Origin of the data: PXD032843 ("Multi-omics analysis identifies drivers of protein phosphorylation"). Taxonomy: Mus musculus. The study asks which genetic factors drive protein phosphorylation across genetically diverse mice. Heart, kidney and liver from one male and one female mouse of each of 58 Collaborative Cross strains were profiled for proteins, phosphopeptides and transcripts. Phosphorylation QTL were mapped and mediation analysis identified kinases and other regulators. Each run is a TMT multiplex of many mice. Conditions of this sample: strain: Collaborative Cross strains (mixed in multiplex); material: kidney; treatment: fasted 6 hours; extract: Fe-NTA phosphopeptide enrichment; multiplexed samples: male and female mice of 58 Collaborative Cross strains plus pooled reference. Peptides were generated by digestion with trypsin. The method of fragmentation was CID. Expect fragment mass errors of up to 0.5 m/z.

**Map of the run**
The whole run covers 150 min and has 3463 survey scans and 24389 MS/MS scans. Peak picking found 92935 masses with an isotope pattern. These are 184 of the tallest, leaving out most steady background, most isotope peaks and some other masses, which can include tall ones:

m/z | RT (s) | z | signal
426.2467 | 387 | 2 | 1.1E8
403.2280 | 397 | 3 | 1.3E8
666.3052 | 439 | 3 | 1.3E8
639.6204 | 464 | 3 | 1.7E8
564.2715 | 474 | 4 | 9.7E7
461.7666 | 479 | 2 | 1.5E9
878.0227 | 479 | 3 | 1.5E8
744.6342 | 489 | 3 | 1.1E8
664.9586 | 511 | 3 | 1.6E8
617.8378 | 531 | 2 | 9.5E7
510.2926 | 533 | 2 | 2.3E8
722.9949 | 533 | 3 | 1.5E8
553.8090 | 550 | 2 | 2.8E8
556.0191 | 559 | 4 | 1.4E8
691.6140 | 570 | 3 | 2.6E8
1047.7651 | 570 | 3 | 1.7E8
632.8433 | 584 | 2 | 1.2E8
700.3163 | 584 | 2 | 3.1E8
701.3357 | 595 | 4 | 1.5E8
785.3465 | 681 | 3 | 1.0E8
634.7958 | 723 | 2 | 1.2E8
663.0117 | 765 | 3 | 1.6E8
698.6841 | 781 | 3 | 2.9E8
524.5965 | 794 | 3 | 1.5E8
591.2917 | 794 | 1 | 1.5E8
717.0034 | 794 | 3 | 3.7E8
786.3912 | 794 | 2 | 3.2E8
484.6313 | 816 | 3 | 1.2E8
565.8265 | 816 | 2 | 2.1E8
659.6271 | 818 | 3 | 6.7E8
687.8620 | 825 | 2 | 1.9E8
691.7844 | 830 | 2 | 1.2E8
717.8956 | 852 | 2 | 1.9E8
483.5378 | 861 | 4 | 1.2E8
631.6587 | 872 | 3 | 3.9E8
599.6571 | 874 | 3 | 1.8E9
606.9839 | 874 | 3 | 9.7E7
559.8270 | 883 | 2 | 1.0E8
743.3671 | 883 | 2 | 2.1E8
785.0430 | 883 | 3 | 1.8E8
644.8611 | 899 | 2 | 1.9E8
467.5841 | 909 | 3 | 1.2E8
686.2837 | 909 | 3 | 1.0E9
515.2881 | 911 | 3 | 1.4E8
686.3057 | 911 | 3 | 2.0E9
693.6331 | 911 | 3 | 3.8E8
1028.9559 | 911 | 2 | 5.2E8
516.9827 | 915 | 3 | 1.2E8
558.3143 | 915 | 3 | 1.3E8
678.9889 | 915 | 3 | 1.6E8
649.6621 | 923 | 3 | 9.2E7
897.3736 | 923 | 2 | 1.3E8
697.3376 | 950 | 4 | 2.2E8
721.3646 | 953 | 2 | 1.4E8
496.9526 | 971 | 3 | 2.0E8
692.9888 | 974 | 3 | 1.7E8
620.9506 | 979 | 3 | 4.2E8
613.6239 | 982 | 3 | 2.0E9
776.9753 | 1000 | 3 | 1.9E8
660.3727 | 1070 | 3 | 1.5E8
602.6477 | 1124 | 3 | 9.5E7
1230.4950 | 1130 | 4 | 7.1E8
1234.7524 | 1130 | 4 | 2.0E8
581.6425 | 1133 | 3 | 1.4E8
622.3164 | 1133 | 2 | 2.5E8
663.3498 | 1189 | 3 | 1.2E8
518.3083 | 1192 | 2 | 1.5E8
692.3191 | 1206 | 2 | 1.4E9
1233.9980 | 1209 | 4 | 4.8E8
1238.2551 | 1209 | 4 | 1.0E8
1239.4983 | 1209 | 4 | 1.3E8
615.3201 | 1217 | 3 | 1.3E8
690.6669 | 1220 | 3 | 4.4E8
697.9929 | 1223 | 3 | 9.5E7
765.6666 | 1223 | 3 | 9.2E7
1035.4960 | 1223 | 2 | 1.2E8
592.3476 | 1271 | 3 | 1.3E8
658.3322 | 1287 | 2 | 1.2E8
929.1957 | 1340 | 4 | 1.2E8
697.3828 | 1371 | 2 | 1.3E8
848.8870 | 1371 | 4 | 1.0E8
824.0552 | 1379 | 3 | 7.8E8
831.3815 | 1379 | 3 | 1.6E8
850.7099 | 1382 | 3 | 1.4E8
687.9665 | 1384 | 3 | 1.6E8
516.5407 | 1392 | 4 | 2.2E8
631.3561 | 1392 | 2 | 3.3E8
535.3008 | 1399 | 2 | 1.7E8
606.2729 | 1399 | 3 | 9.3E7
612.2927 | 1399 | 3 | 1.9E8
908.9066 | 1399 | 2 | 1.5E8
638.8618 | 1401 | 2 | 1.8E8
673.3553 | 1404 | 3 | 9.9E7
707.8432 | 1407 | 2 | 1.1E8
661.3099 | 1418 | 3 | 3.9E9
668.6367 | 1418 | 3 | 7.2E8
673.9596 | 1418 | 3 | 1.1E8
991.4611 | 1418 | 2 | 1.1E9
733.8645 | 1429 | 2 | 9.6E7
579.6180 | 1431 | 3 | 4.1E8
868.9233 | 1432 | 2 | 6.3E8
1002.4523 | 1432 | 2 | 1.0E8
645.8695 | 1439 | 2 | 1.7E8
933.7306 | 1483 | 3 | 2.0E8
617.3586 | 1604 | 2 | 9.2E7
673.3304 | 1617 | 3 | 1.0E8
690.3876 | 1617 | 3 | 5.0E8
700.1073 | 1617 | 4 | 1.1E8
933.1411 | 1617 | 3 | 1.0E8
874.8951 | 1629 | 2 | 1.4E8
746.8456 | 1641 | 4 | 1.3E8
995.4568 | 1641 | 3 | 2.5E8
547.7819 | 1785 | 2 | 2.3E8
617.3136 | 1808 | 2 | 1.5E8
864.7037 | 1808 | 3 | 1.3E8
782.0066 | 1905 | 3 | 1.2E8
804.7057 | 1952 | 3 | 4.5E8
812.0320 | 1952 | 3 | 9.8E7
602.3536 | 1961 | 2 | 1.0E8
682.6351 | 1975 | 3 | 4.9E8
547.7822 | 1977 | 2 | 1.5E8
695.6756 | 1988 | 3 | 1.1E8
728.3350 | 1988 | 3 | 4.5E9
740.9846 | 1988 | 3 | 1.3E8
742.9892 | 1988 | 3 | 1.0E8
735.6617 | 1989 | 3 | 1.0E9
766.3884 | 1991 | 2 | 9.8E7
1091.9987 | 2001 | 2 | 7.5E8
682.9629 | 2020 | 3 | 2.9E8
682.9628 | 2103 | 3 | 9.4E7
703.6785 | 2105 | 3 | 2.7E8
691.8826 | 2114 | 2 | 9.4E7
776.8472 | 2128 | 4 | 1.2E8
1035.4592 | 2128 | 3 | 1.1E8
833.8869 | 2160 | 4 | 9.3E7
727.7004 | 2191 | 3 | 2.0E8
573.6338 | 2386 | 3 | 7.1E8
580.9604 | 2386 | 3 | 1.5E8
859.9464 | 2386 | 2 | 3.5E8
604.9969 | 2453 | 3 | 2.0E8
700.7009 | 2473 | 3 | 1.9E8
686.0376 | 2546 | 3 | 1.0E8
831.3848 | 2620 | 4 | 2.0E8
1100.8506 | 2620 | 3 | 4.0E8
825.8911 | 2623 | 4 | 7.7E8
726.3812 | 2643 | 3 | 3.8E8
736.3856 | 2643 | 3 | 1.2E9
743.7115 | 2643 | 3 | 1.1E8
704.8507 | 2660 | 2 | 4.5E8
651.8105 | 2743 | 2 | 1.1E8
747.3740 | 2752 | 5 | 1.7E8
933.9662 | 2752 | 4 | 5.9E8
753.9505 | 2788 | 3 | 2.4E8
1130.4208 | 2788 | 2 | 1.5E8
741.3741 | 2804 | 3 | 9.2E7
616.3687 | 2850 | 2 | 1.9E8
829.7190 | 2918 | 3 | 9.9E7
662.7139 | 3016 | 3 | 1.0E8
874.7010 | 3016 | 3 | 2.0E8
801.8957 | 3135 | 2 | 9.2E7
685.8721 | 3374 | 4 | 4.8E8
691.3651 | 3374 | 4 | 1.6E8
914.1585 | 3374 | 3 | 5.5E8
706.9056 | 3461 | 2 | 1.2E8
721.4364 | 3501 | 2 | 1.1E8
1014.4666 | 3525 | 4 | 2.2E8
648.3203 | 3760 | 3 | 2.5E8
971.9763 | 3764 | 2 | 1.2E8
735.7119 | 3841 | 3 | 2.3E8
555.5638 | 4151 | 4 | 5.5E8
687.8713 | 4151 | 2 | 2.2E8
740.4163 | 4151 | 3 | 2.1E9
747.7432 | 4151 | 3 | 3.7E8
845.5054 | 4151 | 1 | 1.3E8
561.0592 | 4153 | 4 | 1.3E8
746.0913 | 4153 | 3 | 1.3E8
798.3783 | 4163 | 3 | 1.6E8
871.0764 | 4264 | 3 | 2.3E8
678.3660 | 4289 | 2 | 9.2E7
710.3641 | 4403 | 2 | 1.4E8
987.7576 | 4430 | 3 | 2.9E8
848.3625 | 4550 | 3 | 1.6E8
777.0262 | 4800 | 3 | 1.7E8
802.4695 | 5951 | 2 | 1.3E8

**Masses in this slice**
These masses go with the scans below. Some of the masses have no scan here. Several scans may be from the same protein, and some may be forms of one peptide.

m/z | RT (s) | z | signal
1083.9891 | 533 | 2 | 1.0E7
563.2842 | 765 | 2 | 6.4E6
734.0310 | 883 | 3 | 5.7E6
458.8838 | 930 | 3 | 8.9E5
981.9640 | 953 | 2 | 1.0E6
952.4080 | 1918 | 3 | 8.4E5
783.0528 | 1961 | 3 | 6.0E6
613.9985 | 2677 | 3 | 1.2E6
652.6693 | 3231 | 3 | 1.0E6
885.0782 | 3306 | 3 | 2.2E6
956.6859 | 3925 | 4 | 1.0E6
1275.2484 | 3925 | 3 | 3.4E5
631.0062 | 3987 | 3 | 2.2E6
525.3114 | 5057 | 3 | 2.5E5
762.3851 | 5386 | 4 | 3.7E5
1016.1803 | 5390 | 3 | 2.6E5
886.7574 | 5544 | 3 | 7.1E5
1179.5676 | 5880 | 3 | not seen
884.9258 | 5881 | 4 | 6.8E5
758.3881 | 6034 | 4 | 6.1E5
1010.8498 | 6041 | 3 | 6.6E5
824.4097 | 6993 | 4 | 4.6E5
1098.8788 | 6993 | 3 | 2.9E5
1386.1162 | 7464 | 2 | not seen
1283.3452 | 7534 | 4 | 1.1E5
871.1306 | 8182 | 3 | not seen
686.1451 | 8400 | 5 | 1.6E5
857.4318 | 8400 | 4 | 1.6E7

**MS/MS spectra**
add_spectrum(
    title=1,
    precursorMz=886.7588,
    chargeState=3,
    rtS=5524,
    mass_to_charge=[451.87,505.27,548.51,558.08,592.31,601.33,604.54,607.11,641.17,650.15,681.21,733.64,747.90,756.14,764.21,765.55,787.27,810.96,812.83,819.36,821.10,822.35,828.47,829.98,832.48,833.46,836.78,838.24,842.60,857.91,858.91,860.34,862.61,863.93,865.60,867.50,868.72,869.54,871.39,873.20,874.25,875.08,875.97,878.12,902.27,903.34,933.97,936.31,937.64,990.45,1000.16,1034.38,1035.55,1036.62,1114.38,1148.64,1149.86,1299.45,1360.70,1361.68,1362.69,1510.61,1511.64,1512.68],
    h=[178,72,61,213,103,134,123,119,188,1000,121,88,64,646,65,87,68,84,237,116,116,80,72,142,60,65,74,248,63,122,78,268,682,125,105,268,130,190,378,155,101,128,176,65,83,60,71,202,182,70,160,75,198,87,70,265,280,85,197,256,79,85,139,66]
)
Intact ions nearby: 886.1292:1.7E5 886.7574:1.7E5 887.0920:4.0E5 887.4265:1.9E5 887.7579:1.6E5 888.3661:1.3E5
Peaks accounted for: 451.87 y6²⁺, 505.27 b2, 558.08 y8²⁺, 601.33 y9²⁺, 604.54 b3, 650.15 y10²⁺, 681.21 b10²⁺, 756.14 y12²⁺, 765.55 y5, 902.27 y6, 903.34 y6 13C, 936.31 b6, 990.45 y16-H2O²⁺, 1035.55 b7, 1036.62 b7 13C, 1114.38 y8, 1148.64 b8, 1360.70 b10, 1510.61 y12
Proposed peptide: (+304.21)-SLVGC(+57.02)DVLPDPSPDHLY(+79.97)SFR
Reliability: low
Could also be: (+304.21)-SLVGC(+57.02)DVLPDPS(+79.97)PDHLYSFR, very low; (+304.21)-SLVGC(+57.02)DVLPDPSPDHLYS(+79.97)FR, very low
Same sequence; the site is what is uncertain.
Source protein: Actin filament-associated protein 1-like 2 (Afap1l2, Q5DTU0)

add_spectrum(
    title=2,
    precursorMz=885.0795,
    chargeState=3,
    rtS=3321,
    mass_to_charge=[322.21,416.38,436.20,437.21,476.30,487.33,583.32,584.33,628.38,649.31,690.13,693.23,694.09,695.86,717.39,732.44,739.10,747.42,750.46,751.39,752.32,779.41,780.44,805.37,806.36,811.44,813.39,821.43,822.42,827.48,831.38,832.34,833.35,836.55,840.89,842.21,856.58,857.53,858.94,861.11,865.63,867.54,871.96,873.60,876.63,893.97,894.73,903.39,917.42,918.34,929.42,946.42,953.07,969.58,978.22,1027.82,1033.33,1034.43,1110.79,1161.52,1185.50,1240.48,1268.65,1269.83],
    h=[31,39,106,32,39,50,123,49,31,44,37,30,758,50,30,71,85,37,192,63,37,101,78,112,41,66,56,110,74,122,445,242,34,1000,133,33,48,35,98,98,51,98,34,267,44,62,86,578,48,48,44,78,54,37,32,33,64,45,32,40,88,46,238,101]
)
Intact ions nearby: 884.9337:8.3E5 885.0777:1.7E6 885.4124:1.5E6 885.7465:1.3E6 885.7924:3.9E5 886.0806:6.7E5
Peaks accounted for: 322.21 y2, 436.20 y3, 437.21 y3 13C, 583.32 y4, 584.33 y4 13C, 649.31 b3, 732.44 b4-H2O, 739.10 b11²⁺, 750.46 b4, 751.39 b4 13C, 779.41 y6, 805.37 y15-H3PO4²⁺, 821.43 a5, 831.38 b5-H2O, 832.34 b5-H2O 13C, 1161.52 b8
Proposed peptide: (+304.21)-NTETVPSQNNSGSSS(+79.97)PVFNFR
Reliability: fairly high
Could also be: (+304.21)-NTETVPSQNNSGS(+79.97)SSPVFNFR, very low; (+304.21)-NTETVPSQNNSGSS(+79.97)SPVFNFR, very low
Same sequence; the site is what is uncertain.
Source protein: Isoform 10 of Calmodulin-regulated spectrin-associated protein 3 (Camsap3, Q80VC9-10) (or a close relative)

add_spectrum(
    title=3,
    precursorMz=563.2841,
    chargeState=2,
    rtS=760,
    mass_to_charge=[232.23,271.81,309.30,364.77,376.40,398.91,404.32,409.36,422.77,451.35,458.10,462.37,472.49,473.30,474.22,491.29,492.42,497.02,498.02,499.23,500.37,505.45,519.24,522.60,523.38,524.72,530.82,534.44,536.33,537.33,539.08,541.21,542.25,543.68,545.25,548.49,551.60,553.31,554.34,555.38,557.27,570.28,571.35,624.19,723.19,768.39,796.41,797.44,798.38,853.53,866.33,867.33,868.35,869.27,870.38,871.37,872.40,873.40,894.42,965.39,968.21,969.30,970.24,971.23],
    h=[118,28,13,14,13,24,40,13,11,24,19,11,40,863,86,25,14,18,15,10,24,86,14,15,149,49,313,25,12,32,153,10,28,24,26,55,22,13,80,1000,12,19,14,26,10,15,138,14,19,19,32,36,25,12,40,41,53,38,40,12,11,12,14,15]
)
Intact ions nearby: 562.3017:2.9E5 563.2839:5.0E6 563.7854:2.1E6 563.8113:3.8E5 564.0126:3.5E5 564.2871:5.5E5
Peaks accounted for: 232.23 y2, 404.32 b1, 473.30 b2-H3PO4, 474.22 b2-H3PO4 13C, 537.33 y5-H2O, 555.38 y5, 624.19 y6-H3PO4, 796.41 b5-H3PO4, 797.44 b5-H3PO4 13C, 853.53 b6-H3PO4, 894.42 b5
Proposed peptide: (+304.21)-VS(+79.97)PPEGR
Reliability: high
Could also be: none close
Source protein: Ubiquitin carboxyl-terminal hydrolase MINDY-2 (Mindy2, Q6PDI6)

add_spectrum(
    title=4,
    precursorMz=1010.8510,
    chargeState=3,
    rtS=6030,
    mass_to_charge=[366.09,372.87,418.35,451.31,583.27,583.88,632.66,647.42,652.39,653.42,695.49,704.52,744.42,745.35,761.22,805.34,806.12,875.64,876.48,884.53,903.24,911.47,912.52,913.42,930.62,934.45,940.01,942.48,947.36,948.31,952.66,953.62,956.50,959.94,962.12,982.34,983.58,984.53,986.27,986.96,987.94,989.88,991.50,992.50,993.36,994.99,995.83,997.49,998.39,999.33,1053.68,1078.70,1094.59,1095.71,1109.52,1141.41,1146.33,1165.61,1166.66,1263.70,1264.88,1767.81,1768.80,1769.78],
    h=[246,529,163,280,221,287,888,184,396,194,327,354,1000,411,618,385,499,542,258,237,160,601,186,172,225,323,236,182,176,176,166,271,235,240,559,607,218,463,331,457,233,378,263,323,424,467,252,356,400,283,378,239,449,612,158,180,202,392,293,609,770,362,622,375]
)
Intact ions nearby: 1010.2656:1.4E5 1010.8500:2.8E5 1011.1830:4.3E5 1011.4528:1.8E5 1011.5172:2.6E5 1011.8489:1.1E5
Peaks accounted for: 372.87 y4²⁺, 418.35 b1, 451.31 y1, 647.42 y3, 652.39 b3, 653.42 b3 13C, 744.42 y4, 745.35 y4 13C, 805.34 b12²⁺, 875.64 b14-H2O²⁺, 884.53 y6-H3PO4 or b14²⁺, 911.47 y5, 912.52 y5 13C, 934.45 b6, 959.94 y16-H2O²⁺, 982.34 y6, 989.88 b16²⁺, 1053.68 y7, 1094.59 b7, 1141.41 y19²⁺ or y20-H3PO4²⁺, 1166.66 y8, 1263.70 y9, 1767.81 b14
Proposed peptide: (+304.21)-ISFPANC(+57.02)PDTMASAPIAAS(+79.97)PPVK(+304.21)
Reliability: high
Could also be: none close
Source protein: Actin filament-associated protein 1-like 2 (Afap1l2, Q5DTU0)

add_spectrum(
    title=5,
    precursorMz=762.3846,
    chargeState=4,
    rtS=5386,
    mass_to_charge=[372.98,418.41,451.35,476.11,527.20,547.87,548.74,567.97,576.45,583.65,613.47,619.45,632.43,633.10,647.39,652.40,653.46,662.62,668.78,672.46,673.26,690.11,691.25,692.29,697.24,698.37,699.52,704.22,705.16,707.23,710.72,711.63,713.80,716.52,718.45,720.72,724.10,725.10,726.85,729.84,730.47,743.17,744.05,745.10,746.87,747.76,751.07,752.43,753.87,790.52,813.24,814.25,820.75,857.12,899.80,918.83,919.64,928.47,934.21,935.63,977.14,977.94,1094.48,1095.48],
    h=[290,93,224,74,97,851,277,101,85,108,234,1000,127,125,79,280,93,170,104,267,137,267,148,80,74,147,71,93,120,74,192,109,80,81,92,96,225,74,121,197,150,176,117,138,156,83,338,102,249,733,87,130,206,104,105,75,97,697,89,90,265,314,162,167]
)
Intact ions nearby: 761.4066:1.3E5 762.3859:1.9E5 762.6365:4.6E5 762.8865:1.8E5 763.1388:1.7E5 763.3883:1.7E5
Compared with scan 4, the neutral mass is about 15.98 Da heavier. Shared peaks include scan 4's b1, b3, b7, y1, y3 and y4²⁺.
Peaks accounted for: 372.98 y4²⁺, 418.41 b1, 451.35 y1, 547.87 b7²⁺, 647.39 y3, 652.40 b3, 653.46 b3 13C, 662.62 y11-H3PO4²⁺, 746.87 y12²⁺, 820.75 y13²⁺ or b5, 857.12 b13²⁺, 928.47 y15²⁺, 977.14 y16²⁺, 1094.48 b7
Proposed peptide: (+304.21)-ISFPANC(+57.02)PDTM(+15.99)ASAPIAAS(+79.97)PPVK(+304.21)
Reliability: high
Could also be: none close
Source protein: Actin filament-associated protein 1-like 2 (Afap1l2, Q5DTU0)

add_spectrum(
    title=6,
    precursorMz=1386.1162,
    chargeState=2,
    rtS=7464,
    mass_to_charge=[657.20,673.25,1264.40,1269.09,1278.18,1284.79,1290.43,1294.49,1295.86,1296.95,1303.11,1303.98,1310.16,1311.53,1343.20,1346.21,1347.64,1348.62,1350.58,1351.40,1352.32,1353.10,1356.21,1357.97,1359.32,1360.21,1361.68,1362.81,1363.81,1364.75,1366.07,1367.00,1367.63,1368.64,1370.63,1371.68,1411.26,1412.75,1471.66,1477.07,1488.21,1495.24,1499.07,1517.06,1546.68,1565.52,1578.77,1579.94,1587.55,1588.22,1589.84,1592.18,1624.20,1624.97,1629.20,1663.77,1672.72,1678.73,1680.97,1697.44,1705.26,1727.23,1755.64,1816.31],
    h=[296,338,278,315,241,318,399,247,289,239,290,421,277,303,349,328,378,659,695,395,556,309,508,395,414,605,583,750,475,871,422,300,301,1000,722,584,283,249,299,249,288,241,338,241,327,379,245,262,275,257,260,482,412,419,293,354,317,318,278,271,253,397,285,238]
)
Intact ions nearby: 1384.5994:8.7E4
Peaks accounted for: no ion series assigned
Proposed peptide: none found

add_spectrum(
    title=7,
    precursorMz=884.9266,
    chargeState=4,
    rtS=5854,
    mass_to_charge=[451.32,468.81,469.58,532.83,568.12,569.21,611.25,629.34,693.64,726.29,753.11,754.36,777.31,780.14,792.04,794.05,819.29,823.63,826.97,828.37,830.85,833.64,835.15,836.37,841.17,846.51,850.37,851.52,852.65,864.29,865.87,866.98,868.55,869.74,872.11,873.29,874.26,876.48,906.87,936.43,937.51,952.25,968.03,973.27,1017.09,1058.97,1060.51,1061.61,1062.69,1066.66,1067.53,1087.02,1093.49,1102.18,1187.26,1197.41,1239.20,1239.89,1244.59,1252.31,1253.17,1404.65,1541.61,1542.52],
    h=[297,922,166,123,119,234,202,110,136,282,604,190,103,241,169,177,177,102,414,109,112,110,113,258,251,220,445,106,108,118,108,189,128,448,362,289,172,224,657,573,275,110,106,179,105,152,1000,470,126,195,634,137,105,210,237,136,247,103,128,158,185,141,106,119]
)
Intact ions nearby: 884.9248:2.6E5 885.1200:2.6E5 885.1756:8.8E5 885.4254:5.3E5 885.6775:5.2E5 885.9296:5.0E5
Peaks accounted for: 451.32 y1, 468.81 y5²⁺, 532.83 y6²⁺, 611.25 y2, 726.29 y3, 753.11 y10²⁺, 850.37 b5, 851.52 b5 13C, 906.87 y13²⁺, 936.43 y5, 937.51 y5 13C, 968.03 b16-H3PO4²⁺, 1017.09 b16²⁺, 1060.51 b7, 1061.61 b7 13C, 1239.20 y19²⁺, 1244.59 b9, 1252.31 b21-H3PO4²⁺, 1404.65 b10
Proposed peptide: (+304.21)-AEESEPLPSC(+57.02)PGS(+79.97)PPLPDDLQPLDC(+57.02)K(+304.21)
Reliability: fairly high
Could also be: none close
Source protein: STAGA complex 65 subunit gamma (Supt7l, Q9CZV5)

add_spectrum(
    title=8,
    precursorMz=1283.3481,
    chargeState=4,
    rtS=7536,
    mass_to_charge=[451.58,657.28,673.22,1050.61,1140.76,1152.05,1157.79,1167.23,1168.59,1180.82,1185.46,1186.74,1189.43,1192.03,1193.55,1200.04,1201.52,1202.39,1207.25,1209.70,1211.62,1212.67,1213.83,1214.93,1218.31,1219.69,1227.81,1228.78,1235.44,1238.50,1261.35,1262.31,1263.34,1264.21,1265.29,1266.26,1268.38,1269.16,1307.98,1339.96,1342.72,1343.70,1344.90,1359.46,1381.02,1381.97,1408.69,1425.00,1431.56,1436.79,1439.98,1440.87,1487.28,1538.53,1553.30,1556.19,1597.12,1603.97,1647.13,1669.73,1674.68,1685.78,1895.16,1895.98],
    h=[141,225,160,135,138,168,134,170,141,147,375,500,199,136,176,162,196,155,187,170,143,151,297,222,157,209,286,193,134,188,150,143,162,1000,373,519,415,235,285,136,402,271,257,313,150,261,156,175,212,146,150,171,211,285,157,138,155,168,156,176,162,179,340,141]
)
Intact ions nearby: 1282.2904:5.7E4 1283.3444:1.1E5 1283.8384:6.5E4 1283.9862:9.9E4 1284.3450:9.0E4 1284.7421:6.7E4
Peaks accounted for: 1050.61 b7, 1185.46 b19²⁺, 1213.83 b8, 1214.93 b8 13C, 1227.81 y18²⁺, 1307.98 y19²⁺, 1342.72 b9, 1343.70 b9 13C, 1381.02 y20²⁺, 1431.56 y9, 1538.53 y23²⁺, 1669.73 y11, 1674.68 y26²⁺, 1895.16 y30²⁺
Proposed peptide: (+304.21)-FVAISDLYEPIDDGSESQVFC(+57.02)SC(+57.02)SYDATTHFETTC(+57.02)NDIK(+304.21)
Reliability: low
Could also be: none close
Source protein: Rab GDP dissociation inhibitor alpha (Gdi1, P50396), if the peptide is right

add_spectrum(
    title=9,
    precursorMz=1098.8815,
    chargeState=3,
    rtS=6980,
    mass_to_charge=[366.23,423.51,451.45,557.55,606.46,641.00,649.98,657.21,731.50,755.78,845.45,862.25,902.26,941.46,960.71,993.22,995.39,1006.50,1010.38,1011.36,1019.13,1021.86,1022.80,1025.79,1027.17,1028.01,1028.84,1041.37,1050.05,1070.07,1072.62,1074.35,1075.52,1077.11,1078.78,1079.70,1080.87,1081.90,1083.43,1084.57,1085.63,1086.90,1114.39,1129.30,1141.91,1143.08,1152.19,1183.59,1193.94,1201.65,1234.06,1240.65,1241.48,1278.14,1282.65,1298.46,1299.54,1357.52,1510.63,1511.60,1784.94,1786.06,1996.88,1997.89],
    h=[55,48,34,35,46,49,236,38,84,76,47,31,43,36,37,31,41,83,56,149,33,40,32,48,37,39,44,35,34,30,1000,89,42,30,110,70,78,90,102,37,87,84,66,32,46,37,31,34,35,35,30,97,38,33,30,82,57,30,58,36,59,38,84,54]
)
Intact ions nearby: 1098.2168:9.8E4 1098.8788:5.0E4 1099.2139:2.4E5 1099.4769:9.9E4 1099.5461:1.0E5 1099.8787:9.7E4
Peaks accounted for: 649.98 y10²⁺, 731.50 b4, 755.78 y12²⁺, 902.26 y6, 1011.36 b7-NH3, 1028.01 y17²⁺, 1081.90 b18-H2O²⁺, 1114.39 y8, 1234.06 y21²⁺, 1240.65 b9, 1241.48 b9 13C, 1282.65 y22²⁺, 1298.46 y10, 1299.54 y10 13C, 1510.63 y12, 1511.60 y12 13C, 1784.94 b14, 1786.06 b14 13C, 1996.88 b16
Proposed peptide: (+304.21)-VAQQPLSLVGC(+57.02)DVLPDPSPDHLY(+79.97)SFR
Reliability: fairly high
Could also be: (+304.21)-VAQQPLSLVGC(+57.02)DVLPDPSPDHLYS(+79.97)FR, very low
Same sequence; the site is what is uncertain.
Source protein: Actin filament-associated protein 1-like 2 (Afap1l2, Q5DTU0)

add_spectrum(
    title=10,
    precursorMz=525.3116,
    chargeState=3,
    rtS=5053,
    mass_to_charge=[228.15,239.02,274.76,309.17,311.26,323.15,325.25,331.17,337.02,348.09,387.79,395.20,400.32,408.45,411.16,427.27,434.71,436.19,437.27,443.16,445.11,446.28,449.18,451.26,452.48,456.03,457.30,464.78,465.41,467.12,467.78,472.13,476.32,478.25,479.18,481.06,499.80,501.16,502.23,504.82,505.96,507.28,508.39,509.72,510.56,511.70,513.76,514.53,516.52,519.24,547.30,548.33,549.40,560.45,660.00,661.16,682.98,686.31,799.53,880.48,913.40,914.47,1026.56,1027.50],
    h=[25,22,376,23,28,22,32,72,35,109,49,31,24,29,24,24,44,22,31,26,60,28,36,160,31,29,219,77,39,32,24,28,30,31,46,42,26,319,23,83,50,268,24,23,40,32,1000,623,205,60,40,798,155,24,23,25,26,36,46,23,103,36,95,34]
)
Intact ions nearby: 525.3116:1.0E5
Peaks accounted for: 274.76 y2²⁺, 400.32 y5²⁺, 451.26 y1, 464.78 y6²⁺, 504.82 b7-H2O²⁺, 513.76 b7²⁺, 548.33 y2, 549.40 y2 13C, 799.53 y5, 1026.56 b7, 1027.50 b7 13C
Proposed peptide: (+304.21)-LNNEPGPPK(+304.21)
Reliability: low
Could also be: none close
Source protein: Ankyrin repeat and MYND domain-containing protein 1 (Ankmy1, Q8C0W1), if the peptide is right

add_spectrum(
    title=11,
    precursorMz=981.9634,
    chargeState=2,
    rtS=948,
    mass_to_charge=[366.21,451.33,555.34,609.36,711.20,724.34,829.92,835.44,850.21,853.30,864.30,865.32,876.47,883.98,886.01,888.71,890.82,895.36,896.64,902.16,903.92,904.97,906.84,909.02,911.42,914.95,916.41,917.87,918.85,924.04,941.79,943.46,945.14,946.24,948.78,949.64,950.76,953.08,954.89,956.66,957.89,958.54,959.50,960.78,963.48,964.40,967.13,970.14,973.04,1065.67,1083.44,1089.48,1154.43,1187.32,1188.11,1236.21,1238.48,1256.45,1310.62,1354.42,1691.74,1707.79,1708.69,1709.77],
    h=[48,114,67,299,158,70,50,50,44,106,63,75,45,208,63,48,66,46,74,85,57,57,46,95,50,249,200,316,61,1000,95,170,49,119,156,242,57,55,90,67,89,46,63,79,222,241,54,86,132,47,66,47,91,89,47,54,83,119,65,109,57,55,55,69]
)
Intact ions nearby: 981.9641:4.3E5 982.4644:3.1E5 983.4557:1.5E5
Peaks accounted for: 451.33 y1, 555.34 b2, 609.36 y3, 711.20 b4-H3PO4, 724.34 y4, 835.44 y5-H2O, 853.30 y5, 963.48 b6-H2O, 964.40 y6-H2O, 973.04 parent-H2O²⁺, 1083.44 y7, 1154.43 y8, 1256.45 b9-H3PO4, 1310.62 y10-H3PO4, 1354.42 b9
Proposed peptide: (+304.21)-SYSS(+79.97)ATEEDSAK(+304.21)
Reliability: low
Could also be: (+304.21)-SYS(+79.97)SATEEDSAK(+304.21), very low; (+304.21)-S(+79.97)YSSATEEDSAK(+304.21), very low
Same sequence; the site is what is uncertain.
Source protein: Protein SREK1IP1 (Srek1ip1, Q4V9W2)

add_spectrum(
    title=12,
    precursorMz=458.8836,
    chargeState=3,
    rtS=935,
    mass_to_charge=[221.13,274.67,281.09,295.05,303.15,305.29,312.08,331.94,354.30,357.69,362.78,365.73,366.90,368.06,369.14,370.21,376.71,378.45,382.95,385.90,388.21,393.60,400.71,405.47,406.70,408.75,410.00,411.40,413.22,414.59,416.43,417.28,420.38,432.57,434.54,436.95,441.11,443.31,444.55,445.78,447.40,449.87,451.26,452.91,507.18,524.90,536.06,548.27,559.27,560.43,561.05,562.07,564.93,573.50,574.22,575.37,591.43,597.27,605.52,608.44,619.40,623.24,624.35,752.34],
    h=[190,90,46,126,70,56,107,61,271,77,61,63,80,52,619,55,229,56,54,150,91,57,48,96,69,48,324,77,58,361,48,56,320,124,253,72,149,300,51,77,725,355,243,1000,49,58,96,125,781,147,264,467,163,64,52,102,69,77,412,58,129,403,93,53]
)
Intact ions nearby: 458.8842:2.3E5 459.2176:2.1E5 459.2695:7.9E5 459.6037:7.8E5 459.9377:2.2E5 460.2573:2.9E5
Peaks accounted for: 312.08 y5²⁺, 369.14 y3, 370.21 y3 13C, 376.71 b4²⁺ or y6-H2O²⁺, 385.90 y6²⁺, 414.59 y7²⁺, 420.38 b5²⁺, 452.91 parent-H2O³⁺, 536.06 y4, 548.27 b2, 605.52 b3, 623.24 y5, 624.35 y5 13C
Proposed peptide: (+304.21)-ENGFSS(+79.97)PPR
Reliability: fairly high
Could also be: none close
Source protein: DNA topoisomerase 1 (Top1, Q04750)

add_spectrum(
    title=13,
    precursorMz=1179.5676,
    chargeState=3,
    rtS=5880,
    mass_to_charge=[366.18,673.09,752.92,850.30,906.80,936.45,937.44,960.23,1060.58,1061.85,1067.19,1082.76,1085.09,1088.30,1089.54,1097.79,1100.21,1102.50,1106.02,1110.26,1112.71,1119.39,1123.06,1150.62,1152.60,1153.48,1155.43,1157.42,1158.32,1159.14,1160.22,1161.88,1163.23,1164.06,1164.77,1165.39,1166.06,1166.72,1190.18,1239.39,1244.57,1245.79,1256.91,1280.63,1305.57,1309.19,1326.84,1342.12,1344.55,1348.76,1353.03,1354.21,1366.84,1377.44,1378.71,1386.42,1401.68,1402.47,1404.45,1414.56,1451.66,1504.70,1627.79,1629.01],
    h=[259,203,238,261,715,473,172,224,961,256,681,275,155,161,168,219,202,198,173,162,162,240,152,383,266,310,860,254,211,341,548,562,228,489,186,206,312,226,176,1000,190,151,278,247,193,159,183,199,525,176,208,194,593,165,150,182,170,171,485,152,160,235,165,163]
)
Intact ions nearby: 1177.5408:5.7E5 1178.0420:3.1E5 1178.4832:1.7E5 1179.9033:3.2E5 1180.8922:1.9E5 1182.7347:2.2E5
Same neutral mass as scan 7, at another charge and at about the same time. The peaks in common include scan 7's b5, b7, b9, b10, y5, y10²⁺, y13²⁺ and y19²⁺.
Peaks accounted for: 752.92 y10²⁺, 850.30 b5, 906.80 y13²⁺, 936.45 y5, 937.44 y5 13C, 960.23 b15²⁺, 1060.58 b7, 1067.19 y16²⁺, 1123.06 b18²⁺, 1157.42 b8, 1158.32 b8 13C, 1190.18 y19-H3PO4²⁺ or y18²⁺, 1239.39 y19²⁺, 1244.57 b9, 1344.55 y21²⁺, 1404.45 b10, 1414.56 b24-H3PO4²⁺, 1504.70 y10
Proposed peptide: (+304.21)-AEESEPLPSC(+57.02)PGS(+79.97)PPLPDDLQPLDC(+57.02)K(+304.21)
Reliability: fairly high
Could also be: none close
Source protein: STAGA complex 65 subunit gamma (Supt7l, Q9CZV5)

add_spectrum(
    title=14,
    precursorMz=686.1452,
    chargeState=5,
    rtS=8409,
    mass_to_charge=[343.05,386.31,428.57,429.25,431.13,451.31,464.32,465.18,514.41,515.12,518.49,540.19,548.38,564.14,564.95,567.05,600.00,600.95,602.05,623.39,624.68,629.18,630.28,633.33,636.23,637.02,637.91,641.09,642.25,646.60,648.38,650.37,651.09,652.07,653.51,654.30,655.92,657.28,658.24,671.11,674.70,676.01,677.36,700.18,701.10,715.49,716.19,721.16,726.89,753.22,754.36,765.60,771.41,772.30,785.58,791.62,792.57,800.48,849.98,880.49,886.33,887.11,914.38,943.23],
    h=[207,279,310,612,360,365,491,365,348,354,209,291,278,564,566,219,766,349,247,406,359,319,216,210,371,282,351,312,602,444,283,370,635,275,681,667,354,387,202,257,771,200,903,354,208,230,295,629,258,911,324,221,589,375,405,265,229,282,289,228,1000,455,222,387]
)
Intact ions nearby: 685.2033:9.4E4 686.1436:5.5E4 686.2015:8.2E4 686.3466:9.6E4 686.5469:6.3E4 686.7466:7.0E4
Peaks accounted for: 642.25 a3, 700.18 y6, 701.10 y6 13C, 771.41 b4, 772.30 b4 13C, 785.58 y14²⁺, 849.98 y15²⁺, 914.38 y16²⁺, 943.23 y17²⁺
Proposed peptide: (+304.21)-TS(+79.97)PTPSVFVELGEEELEAVTARPEAVER
Reliability: medium
Could also be: (+304.21)-TSPT(+79.97)PSVFVELGEEELEAVTARPEAVER, very low; (+304.21)-T(+79.97)SPTPSVFVELGEEELEAVTARPEAVER, very low
Same sequence; the site is what is uncertain.
Source protein: Bcl-2-like protein 13 (Bcl2l13, P59017)

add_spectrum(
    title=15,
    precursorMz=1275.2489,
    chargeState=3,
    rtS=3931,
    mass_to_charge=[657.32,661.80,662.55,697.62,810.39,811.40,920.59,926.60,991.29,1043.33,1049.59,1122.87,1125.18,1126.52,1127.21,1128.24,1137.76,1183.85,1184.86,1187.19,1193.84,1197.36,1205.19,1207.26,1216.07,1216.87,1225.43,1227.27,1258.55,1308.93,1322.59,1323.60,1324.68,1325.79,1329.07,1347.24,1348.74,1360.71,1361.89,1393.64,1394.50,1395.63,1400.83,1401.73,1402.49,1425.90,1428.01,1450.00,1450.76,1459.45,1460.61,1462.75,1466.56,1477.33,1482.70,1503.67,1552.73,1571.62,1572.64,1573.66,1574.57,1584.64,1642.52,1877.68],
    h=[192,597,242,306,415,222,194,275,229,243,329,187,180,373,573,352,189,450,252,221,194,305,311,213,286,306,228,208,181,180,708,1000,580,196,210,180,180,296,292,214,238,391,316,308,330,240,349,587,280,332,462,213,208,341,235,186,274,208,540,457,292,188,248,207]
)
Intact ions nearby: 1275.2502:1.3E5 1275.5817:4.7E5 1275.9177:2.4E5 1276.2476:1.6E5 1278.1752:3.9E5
Peaks accounted for: 661.80 y9²⁺, 697.62 y10²⁺, 810.39 y4, 811.40 y4 13C, 1126.52 y7, 1216.07 b19²⁺, 1322.59 y9, 1393.64 y10, 1459.45 b10, 1572.64 b11, 1573.66 b11 13C
Proposed peptide: (+304.21)-GGS(+79.97)EEEEEEVLSGQEEAQEAPVC(+57.02)GVTEEK(+304.21)
Reliability: fairly high
Could also be: none close
Source protein: Transmembrane protein 119 (Tmem119, Q8R138)

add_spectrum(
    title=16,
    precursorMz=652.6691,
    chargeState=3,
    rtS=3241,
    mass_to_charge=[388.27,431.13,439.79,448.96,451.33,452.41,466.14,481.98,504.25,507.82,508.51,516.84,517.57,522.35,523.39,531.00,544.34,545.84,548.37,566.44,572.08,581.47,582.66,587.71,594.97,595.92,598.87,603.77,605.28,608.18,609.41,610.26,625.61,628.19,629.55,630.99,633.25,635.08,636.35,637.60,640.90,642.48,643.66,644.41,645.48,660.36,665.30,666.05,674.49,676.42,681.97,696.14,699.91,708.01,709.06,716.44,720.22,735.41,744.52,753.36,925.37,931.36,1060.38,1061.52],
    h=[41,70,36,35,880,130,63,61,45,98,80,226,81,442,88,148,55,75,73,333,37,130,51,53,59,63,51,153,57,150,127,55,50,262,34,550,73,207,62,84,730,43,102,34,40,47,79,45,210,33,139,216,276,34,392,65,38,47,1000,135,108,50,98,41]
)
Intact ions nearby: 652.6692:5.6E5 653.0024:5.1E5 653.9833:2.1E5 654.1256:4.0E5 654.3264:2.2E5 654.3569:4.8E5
Peaks accounted for: 448.96 y6²⁺, 451.33 y1, 452.41 y1 13C, 517.57 b7-H3PO4²⁺, 522.35 y2, 523.39 y2 13C, 531.00 b6²⁺, 566.44 b7²⁺, 609.41 y3, 610.26 y3 13C, 630.99 b8²⁺, 643.66 y9²⁺, 674.49 b9²⁺, 709.06 b10-H2O²⁺, 744.52 b11-H2O²⁺, 753.36 b11²⁺ or y11-H2O²⁺, 931.36 b5, 1060.38 b6, 1061.52 b6 13C
Proposed peptide: (+304.21)-QAS(+79.97)FLEAESSAK(+304.21)
Reliability: high
Could also be: none close
Source protein: Ras and Rab interactor 2 (Rin2, Q9D684)

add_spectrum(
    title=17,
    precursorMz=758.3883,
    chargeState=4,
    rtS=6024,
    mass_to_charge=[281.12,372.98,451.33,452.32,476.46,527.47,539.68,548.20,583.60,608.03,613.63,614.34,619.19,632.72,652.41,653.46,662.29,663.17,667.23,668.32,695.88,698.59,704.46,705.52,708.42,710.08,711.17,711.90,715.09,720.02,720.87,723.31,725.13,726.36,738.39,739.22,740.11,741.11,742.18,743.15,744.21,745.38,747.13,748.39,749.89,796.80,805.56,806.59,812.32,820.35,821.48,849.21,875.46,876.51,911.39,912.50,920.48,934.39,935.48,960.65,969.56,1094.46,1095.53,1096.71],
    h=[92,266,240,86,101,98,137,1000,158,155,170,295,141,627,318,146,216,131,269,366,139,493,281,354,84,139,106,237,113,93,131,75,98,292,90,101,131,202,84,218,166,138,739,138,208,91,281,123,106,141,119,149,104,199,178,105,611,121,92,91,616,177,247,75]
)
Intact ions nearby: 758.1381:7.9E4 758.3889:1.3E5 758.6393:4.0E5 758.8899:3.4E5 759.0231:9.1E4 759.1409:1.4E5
The same neutral mass as scan 4, at another charge and at about the same time. The peaks in common include scan 4's b3, b6, b7, b12²⁺, y1, y4²⁺ and y5.
Peaks accounted for: 372.98 y4²⁺, 451.33 y1, 452.32 y1 13C, 527.47 y7²⁺, 632.72 y9²⁺, 652.41 b3, 653.46 b3 13C, 668.32 y10²⁺, 747.13 y12²⁺, 805.56 b12²⁺, 812.32 y13²⁺, 820.35 b5, 849.21 b13²⁺, 911.39 y5, 912.50 y5 13C, 920.48 y15²⁺, 934.39 b6, 935.48 b6 13C, 1094.46 b7
Proposed peptide: (+304.21)-ISFPANC(+57.02)PDTMASAPIAAS(+79.97)PPVK(+304.21)
Reliability: high
Could also be: none close
Source protein: Actin filament-associated protein 1-like 2 (Afap1l2, Q5DTU0)

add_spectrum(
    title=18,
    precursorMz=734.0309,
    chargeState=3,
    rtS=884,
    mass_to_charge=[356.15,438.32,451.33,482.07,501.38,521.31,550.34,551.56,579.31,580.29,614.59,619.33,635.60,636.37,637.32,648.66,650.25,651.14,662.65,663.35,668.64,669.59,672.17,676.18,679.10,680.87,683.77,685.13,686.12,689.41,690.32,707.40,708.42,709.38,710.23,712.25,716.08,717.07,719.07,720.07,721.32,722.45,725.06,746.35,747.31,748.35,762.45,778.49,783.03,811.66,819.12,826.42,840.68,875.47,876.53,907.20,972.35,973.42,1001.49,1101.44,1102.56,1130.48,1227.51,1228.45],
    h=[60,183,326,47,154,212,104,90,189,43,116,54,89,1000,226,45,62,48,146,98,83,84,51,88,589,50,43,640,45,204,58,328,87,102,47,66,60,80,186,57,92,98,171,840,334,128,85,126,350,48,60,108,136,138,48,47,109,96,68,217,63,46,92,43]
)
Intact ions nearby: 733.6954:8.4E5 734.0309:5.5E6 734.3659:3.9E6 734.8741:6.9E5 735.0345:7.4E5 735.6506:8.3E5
Peaks accounted for: 438.32 y6²⁺, 451.33 y1, 501.38 y8-H3PO4²⁺, 521.31 b2, 550.34 y8²⁺, 579.31 y2, 580.29 y2 13C, 614.59 b9-H3PO4²⁺ or y9²⁺, 619.33 y3-NH3, 636.37 y3, 637.32 y3 13C, 663.35 b9²⁺, 679.10 y10²⁺ or y11-H3PO4²⁺, 689.41 y4-H2O, 707.40 y4, 708.42 y4 13C, 746.35 b4, 762.45 b13-H3PO4²⁺, 778.49 y5, 783.03 b12²⁺, 826.42 b5-NH3 or b14-H3PO4²⁺, 840.68 y13²⁺, 875.47 y6, 876.53 y6 13C, 972.35 b6, 1001.49 y8-H3PO4, 1101.44 b7, 1102.56 b7 13C, 1227.51 b9-H3PO4
Proposed peptide: (+304.21)-SEPQPEEGS(+79.97)PAAGQK(+304.21)
Reliability: high
Could also be: none close
Source protein: DNA (cytosine-5)-methyltransferase 3A (Dnmt3a, O88508)

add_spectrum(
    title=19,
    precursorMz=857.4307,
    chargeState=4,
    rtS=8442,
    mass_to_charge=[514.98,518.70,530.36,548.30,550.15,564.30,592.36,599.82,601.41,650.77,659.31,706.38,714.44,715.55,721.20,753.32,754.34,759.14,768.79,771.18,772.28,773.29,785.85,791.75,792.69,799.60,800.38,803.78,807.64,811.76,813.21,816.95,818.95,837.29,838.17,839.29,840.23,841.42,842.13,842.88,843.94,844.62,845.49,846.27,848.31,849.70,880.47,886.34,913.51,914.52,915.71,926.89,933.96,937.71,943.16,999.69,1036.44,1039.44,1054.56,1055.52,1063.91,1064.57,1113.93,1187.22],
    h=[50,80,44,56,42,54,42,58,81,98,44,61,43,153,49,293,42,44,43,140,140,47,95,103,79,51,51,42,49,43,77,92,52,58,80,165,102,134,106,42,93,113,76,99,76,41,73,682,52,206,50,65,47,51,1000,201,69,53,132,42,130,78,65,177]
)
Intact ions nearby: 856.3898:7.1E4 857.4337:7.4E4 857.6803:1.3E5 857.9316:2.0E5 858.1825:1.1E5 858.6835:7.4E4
Peaks accounted for: 715.55 b10²⁺, 753.32 b4-H2O, 754.34 b4-H2O 13C, 771.18 b4, 785.85 y14²⁺ or y21-H2O³⁺, 886.34 y24³⁺, 914.52 y16²⁺, 943.16 y17²⁺, 999.69 y18²⁺, 1054.56 b7, 1055.52 b7 13C, 1063.91 y19²⁺, 1187.22 y21²⁺
Proposed peptide: (+304.21)-TS(+79.97)PTPSVFVELGEEELEAVTARPEAVER
Reliability: medium
Could also be: (+304.21)-TSPT(+79.97)PSVFVELGEEELEAVTARPEAVER, very low; (+304.21)-T(+79.97)SPTPSVFVELGEEELEAVTARPEAVER, very low
Same sequence; the site is what is uncertain.
Source protein: Bcl-2-like protein 13 (Bcl2l13, P59017)

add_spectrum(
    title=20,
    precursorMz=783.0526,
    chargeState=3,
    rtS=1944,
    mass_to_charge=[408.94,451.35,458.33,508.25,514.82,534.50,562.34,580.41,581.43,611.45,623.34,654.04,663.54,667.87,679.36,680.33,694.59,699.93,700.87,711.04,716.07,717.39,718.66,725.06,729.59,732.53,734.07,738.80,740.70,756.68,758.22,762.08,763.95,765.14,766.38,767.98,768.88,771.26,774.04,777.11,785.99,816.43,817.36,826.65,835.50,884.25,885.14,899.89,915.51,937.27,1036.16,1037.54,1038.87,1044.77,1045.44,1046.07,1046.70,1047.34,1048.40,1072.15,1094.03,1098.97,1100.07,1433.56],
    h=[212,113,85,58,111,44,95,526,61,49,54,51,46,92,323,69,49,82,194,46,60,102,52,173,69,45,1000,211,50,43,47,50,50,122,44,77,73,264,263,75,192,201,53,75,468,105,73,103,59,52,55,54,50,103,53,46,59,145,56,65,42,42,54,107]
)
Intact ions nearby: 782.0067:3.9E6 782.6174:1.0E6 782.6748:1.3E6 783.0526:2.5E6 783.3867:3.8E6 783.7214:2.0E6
Peaks accounted for: 408.94 y4²⁺, 451.35 y1, 458.33 y5²⁺, 514.82 y6²⁺, 562.34 y2-H2O, 580.41 y2, 581.43 y2 13C, 611.45 b9-H3PO4²⁺, 667.87 b10-H3PO4²⁺, 679.36 y3, 680.33 y3 13C, 785.99 b12-H3PO4²⁺, 816.43 y4, 817.36 y4 13C, 884.25 b13²⁺, 899.89 b14-H3PO4²⁺, 915.51 y5, 1037.54 b7, 1433.56 b11-H3PO4
Proposed peptide: (+304.21)-SENNSSNS(+79.97)DIVHVEK(+304.21)
Reliability: low
Could also be: (+304.21)-SENNS(+79.97)SNSDIVHVEK(+304.21), very low; (+304.21)-S(+79.97)ENNSSNSDIVHVEK(+304.21), very low; (+304.21)-SENNSS(+79.97)NSDIVHVEK(+304.21), very low
Same sequence; the site is what is uncertain.
Source protein: Bcl-2-like protein 13 (Bcl2l13, P59017)

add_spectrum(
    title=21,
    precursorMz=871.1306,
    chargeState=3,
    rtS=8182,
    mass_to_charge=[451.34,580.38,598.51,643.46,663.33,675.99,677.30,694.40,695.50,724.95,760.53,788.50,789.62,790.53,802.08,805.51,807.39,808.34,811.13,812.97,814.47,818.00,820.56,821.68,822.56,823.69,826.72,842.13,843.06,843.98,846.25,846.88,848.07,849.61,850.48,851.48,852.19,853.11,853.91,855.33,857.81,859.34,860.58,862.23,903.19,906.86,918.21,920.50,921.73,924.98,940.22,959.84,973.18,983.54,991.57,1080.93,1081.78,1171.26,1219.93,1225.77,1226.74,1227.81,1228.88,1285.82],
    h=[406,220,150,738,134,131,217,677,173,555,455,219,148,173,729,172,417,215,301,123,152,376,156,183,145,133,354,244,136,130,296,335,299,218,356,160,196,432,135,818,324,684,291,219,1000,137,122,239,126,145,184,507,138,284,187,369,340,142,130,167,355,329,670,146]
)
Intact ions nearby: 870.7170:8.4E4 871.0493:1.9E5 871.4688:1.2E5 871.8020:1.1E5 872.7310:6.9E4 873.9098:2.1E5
Peaks accounted for: 451.34 y1, 580.38 y2, 643.46 b9²⁺, 675.99 b10-H3PO4²⁺, 677.30 b4 or y3-NH3, 694.40 y3, 695.50 y3 13C, 724.95 b10²⁺, 760.53 b11²⁺, 788.50 b5-NH3, 790.53 y4-NH3, 802.08 b12-H2O²⁺, 805.51 b5, 807.39 y4, 808.34 y4 13C, 811.13 b12²⁺, 846.25 y12²⁺ or b13²⁺, 903.19 b14²⁺, 920.50 y5 or b6, 959.84 b15²⁺, 991.57 y6, 1080.93 b17²⁺, 1285.82 b9
Proposed peptide: (+304.21)-TISAQDT(+79.97)LAYATALLNEK(+304.21)
Reliability: low
Could also be: (+304.21)-TIS(+79.97)AQDTLAYATALLNEK(+304.21), low; (+304.21)-T(+79.97)ISAQDTLAYATALLNEK(+304.21), very low
Same sequence; the site is what is uncertain.
Source protein: Ubiquitin carboxyl-terminal hydrolase 24 (Usp24, B1AY13)

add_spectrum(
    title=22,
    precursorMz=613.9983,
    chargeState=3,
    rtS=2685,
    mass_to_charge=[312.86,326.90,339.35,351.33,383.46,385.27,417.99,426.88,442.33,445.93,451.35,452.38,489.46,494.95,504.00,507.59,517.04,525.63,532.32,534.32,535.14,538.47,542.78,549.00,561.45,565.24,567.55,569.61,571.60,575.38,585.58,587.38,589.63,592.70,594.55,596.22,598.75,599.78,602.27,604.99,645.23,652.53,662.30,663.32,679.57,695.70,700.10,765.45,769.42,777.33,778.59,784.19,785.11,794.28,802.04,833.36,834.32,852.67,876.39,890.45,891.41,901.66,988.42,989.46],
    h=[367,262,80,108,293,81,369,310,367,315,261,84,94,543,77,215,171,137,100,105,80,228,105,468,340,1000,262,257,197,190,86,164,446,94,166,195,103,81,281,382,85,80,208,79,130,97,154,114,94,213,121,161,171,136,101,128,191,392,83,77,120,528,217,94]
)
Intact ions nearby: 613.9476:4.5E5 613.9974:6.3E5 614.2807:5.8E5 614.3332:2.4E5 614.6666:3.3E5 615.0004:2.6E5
Peaks accounted for: 326.90 b3²⁺, 383.46 b4²⁺, 385.27 y3, 417.99 y7²⁺, 426.88 b5²⁺, 442.33 b1, 445.93 y9-H3PO4²⁺ or y8²⁺, 489.46 y10-H3PO4²⁺, 494.95 y9²⁺, 504.00 b7²⁺, 532.32 b8²⁺, 538.47 y10²⁺, 645.23 b10²⁺, 652.53 b3, 662.30 y5-H2O, 679.57 b11-H3PO4²⁺ or y6-H3PO4, 700.10 y13²⁺, 765.45 b4, 777.33 y6, 833.36 b13²⁺, 834.32 y7, 852.67 b5, 890.45 y9-H3PO4, 891.41 y8, 988.42 y9, 989.46 y9 13C
Proposed peptide: (+304.21)-HPLLSPGGPQS(+79.97)PLR
Reliability: high
Could also be: none close
Source protein: Isoform 10 of Calmodulin-regulated spectrin-associated protein 3 (Camsap3, Q80VC9-10) (or a close relative)

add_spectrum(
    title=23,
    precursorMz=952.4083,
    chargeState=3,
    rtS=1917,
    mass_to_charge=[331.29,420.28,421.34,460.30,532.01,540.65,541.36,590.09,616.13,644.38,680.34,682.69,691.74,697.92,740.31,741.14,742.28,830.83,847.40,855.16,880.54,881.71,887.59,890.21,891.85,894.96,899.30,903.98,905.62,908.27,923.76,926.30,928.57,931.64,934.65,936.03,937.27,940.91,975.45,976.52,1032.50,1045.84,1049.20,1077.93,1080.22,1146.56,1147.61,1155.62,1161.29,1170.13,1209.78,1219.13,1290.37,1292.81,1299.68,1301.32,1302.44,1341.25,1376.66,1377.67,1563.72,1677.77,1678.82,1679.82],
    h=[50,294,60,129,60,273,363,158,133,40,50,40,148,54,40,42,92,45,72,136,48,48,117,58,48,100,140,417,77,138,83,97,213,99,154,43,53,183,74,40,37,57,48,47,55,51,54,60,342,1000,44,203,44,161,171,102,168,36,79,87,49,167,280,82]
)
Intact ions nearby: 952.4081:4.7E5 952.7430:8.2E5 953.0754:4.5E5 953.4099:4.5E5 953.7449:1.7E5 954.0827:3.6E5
Peaks accounted for: 331.29 y2, 420.28 b1, 421.34 b1 13C, 460.30 y3, 540.65 y9-H3PO4²⁺, 644.38 y5-H3PO4, 740.31 y11²⁺, 742.28 y5, 847.40 b6, 855.16 y13²⁺, 891.85 y15-H3PO4²⁺, 940.91 y15²⁺, 975.45 b8, 1032.50 b9, 1146.56 b10, 1170.13 y21²⁺, 1341.25 b22²⁺, 1376.66 b12, 1677.77 b14
Proposed peptide: (+304.21)-DPVSGSGAGNTEWDTGYDS(+79.97)DERR
Reliability: fairly high
Could also be: none close
Source protein: Fibroblast growth factor receptor substrate 2 (Frs2, Q8C180)

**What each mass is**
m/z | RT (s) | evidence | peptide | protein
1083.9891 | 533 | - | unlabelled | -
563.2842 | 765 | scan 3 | (+304.21)-VS(+79.97)PPEGR | Mindy2
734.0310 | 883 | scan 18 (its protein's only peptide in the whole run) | (+304.21)-SEPQPEEGS(+79.97)PAAGQK(+304.21) | Dnmt3a (rests on one peptide)
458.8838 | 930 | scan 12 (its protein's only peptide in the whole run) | (+304.21)-ENGFSS(+79.97)PPR | Top1 (rests on one peptide)
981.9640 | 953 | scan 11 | (+304.21)-SYSS(+79.97)ATEEDSAK(+304.21) (site uncertain) | Srek1ip1
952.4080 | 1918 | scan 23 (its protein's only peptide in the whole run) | (+304.21)-DPVSGSGAGNTEWDTGYDS(+79.97)DERR | Frs2 (rests on one peptide)
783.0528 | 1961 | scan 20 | (+304.21)-SENNSSNS(+79.97)DIVHVEK(+304.21) (site uncertain) | Bcl2l13
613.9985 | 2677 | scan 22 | (+304.21)-HPLLSPGGPQS(+79.97)PLR | Camsap3 (or a close relative)
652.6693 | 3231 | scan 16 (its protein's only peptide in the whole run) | (+304.21)-QAS(+79.97)FLEAESSAK(+304.21) | Rin2 (rests on one peptide)
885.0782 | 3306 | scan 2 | (+304.21)-NTETVPSQNNSGSSS(+79.97)PVFNFR (site uncertain) | Camsap3 (or a close relative)
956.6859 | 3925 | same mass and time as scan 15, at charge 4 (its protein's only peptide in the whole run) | (+304.21)-GGS(+79.97)EEEEEEVLSGQEEAQEAPVC(+57.02)GVTEEK(+304.21) | Tmem119 (rests on one peptide)
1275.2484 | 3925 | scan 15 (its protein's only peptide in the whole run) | (+304.21)-GGS(+79.97)EEEEEEVLSGQEEAQEAPVC(+57.02)GVTEEK(+304.21) | Tmem119 (rests on one peptide)
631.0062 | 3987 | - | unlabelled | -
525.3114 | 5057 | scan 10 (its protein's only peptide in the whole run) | (+304.21)-LNNEPGPPK(+304.21) (only a guess) | Ankmy1, if the peptide is right (rests on one peptide)
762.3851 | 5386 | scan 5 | (+304.21)-ISFPANC(+57.02)PDTM(+15.99)ASAPIAAS(+79.97)PPVK(+304.21) | Afap1l2
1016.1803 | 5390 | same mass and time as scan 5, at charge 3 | (+304.21)-ISFPANC(+57.02)PDTM(+15.99)ASAPIAAS(+79.97)PPVK(+304.21) | Afap1l2
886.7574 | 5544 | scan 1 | (+304.21)-SLVGC(+57.02)DVLPDPSPDHLY(+79.97)SFR (site uncertain) | Afap1l2
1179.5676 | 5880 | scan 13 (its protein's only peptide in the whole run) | (+304.21)-AEESEPLPSC(+57.02)PGS(+79.97)PPLPDDLQPLDC(+57.02)K(+304.21) | Supt7l (rests on one peptide)
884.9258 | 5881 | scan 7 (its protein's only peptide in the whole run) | (+304.21)-AEESEPLPSC(+57.02)PGS(+79.97)PPLPDDLQPLDC(+57.02)K(+304.21) | Supt7l (rests on one peptide)
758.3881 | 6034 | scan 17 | (+304.21)-ISFPANC(+57.02)PDTMASAPIAAS(+79.97)PPVK(+304.21) | Afap1l2
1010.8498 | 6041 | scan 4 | (+304.21)-ISFPANC(+57.02)PDTMASAPIAAS(+79.97)PPVK(+304.21) | Afap1l2
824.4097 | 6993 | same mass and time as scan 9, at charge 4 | (+304.21)-VAQQPLSLVGC(+57.02)DVLPDPSPDHLY(+79.97)SFR (site uncertain) | Afap1l2
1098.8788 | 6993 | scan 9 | (+304.21)-VAQQPLSLVGC(+57.02)DVLPDPSPDHLY(+79.97)SFR (site uncertain) | Afap1l2
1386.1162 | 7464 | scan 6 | unlabelled | -
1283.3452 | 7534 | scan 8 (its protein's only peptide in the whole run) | (+304.21)-FVAISDLYEPIDDGSESQVFC(+57.02)SC(+57.02)SYDATTHFETTC(+57.02)NDIK(+304.21) (uncertain) | Gdi1, if the peptide is right (rests on one peptide)
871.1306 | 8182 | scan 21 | (+304.21)-TISAQDT(+79.97)LAYATALLNEK(+304.21) (site uncertain) | Usp24
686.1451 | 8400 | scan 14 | (+304.21)-TS(+79.97)PTPSVFVELGEEELEAVTARPEAVER (site uncertain) | Bcl2l13
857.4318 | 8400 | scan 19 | (+304.21)-TS(+79.97)PTPSVFVELGEEELEAVTARPEAVER (site uncertain) | Bcl2l13

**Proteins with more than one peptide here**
- Scans 1, 4, 5, 9 and 17: 3 peptides of Actin filament-associated protein 1-like 2 (Afap1l2, Q5DTU0). These scans cover residues 391-416 and 627-649 of its 825 residues.
- Scans 2 and 22: 2 peptides of Isoform 10 of Calmodulin-regulated spectrin-associated protein 3 (Camsap3, Q80VC9-10). These scans cover residues 338-372 of its 1253 residues. Each could also come from a close relative.
- Scans 14, 19 and 20: 2 peptides of Bcl-2-like protein 13 (Bcl2l13, P59017). These scans cover residues 295-309 and 342-369 of its 434 residues.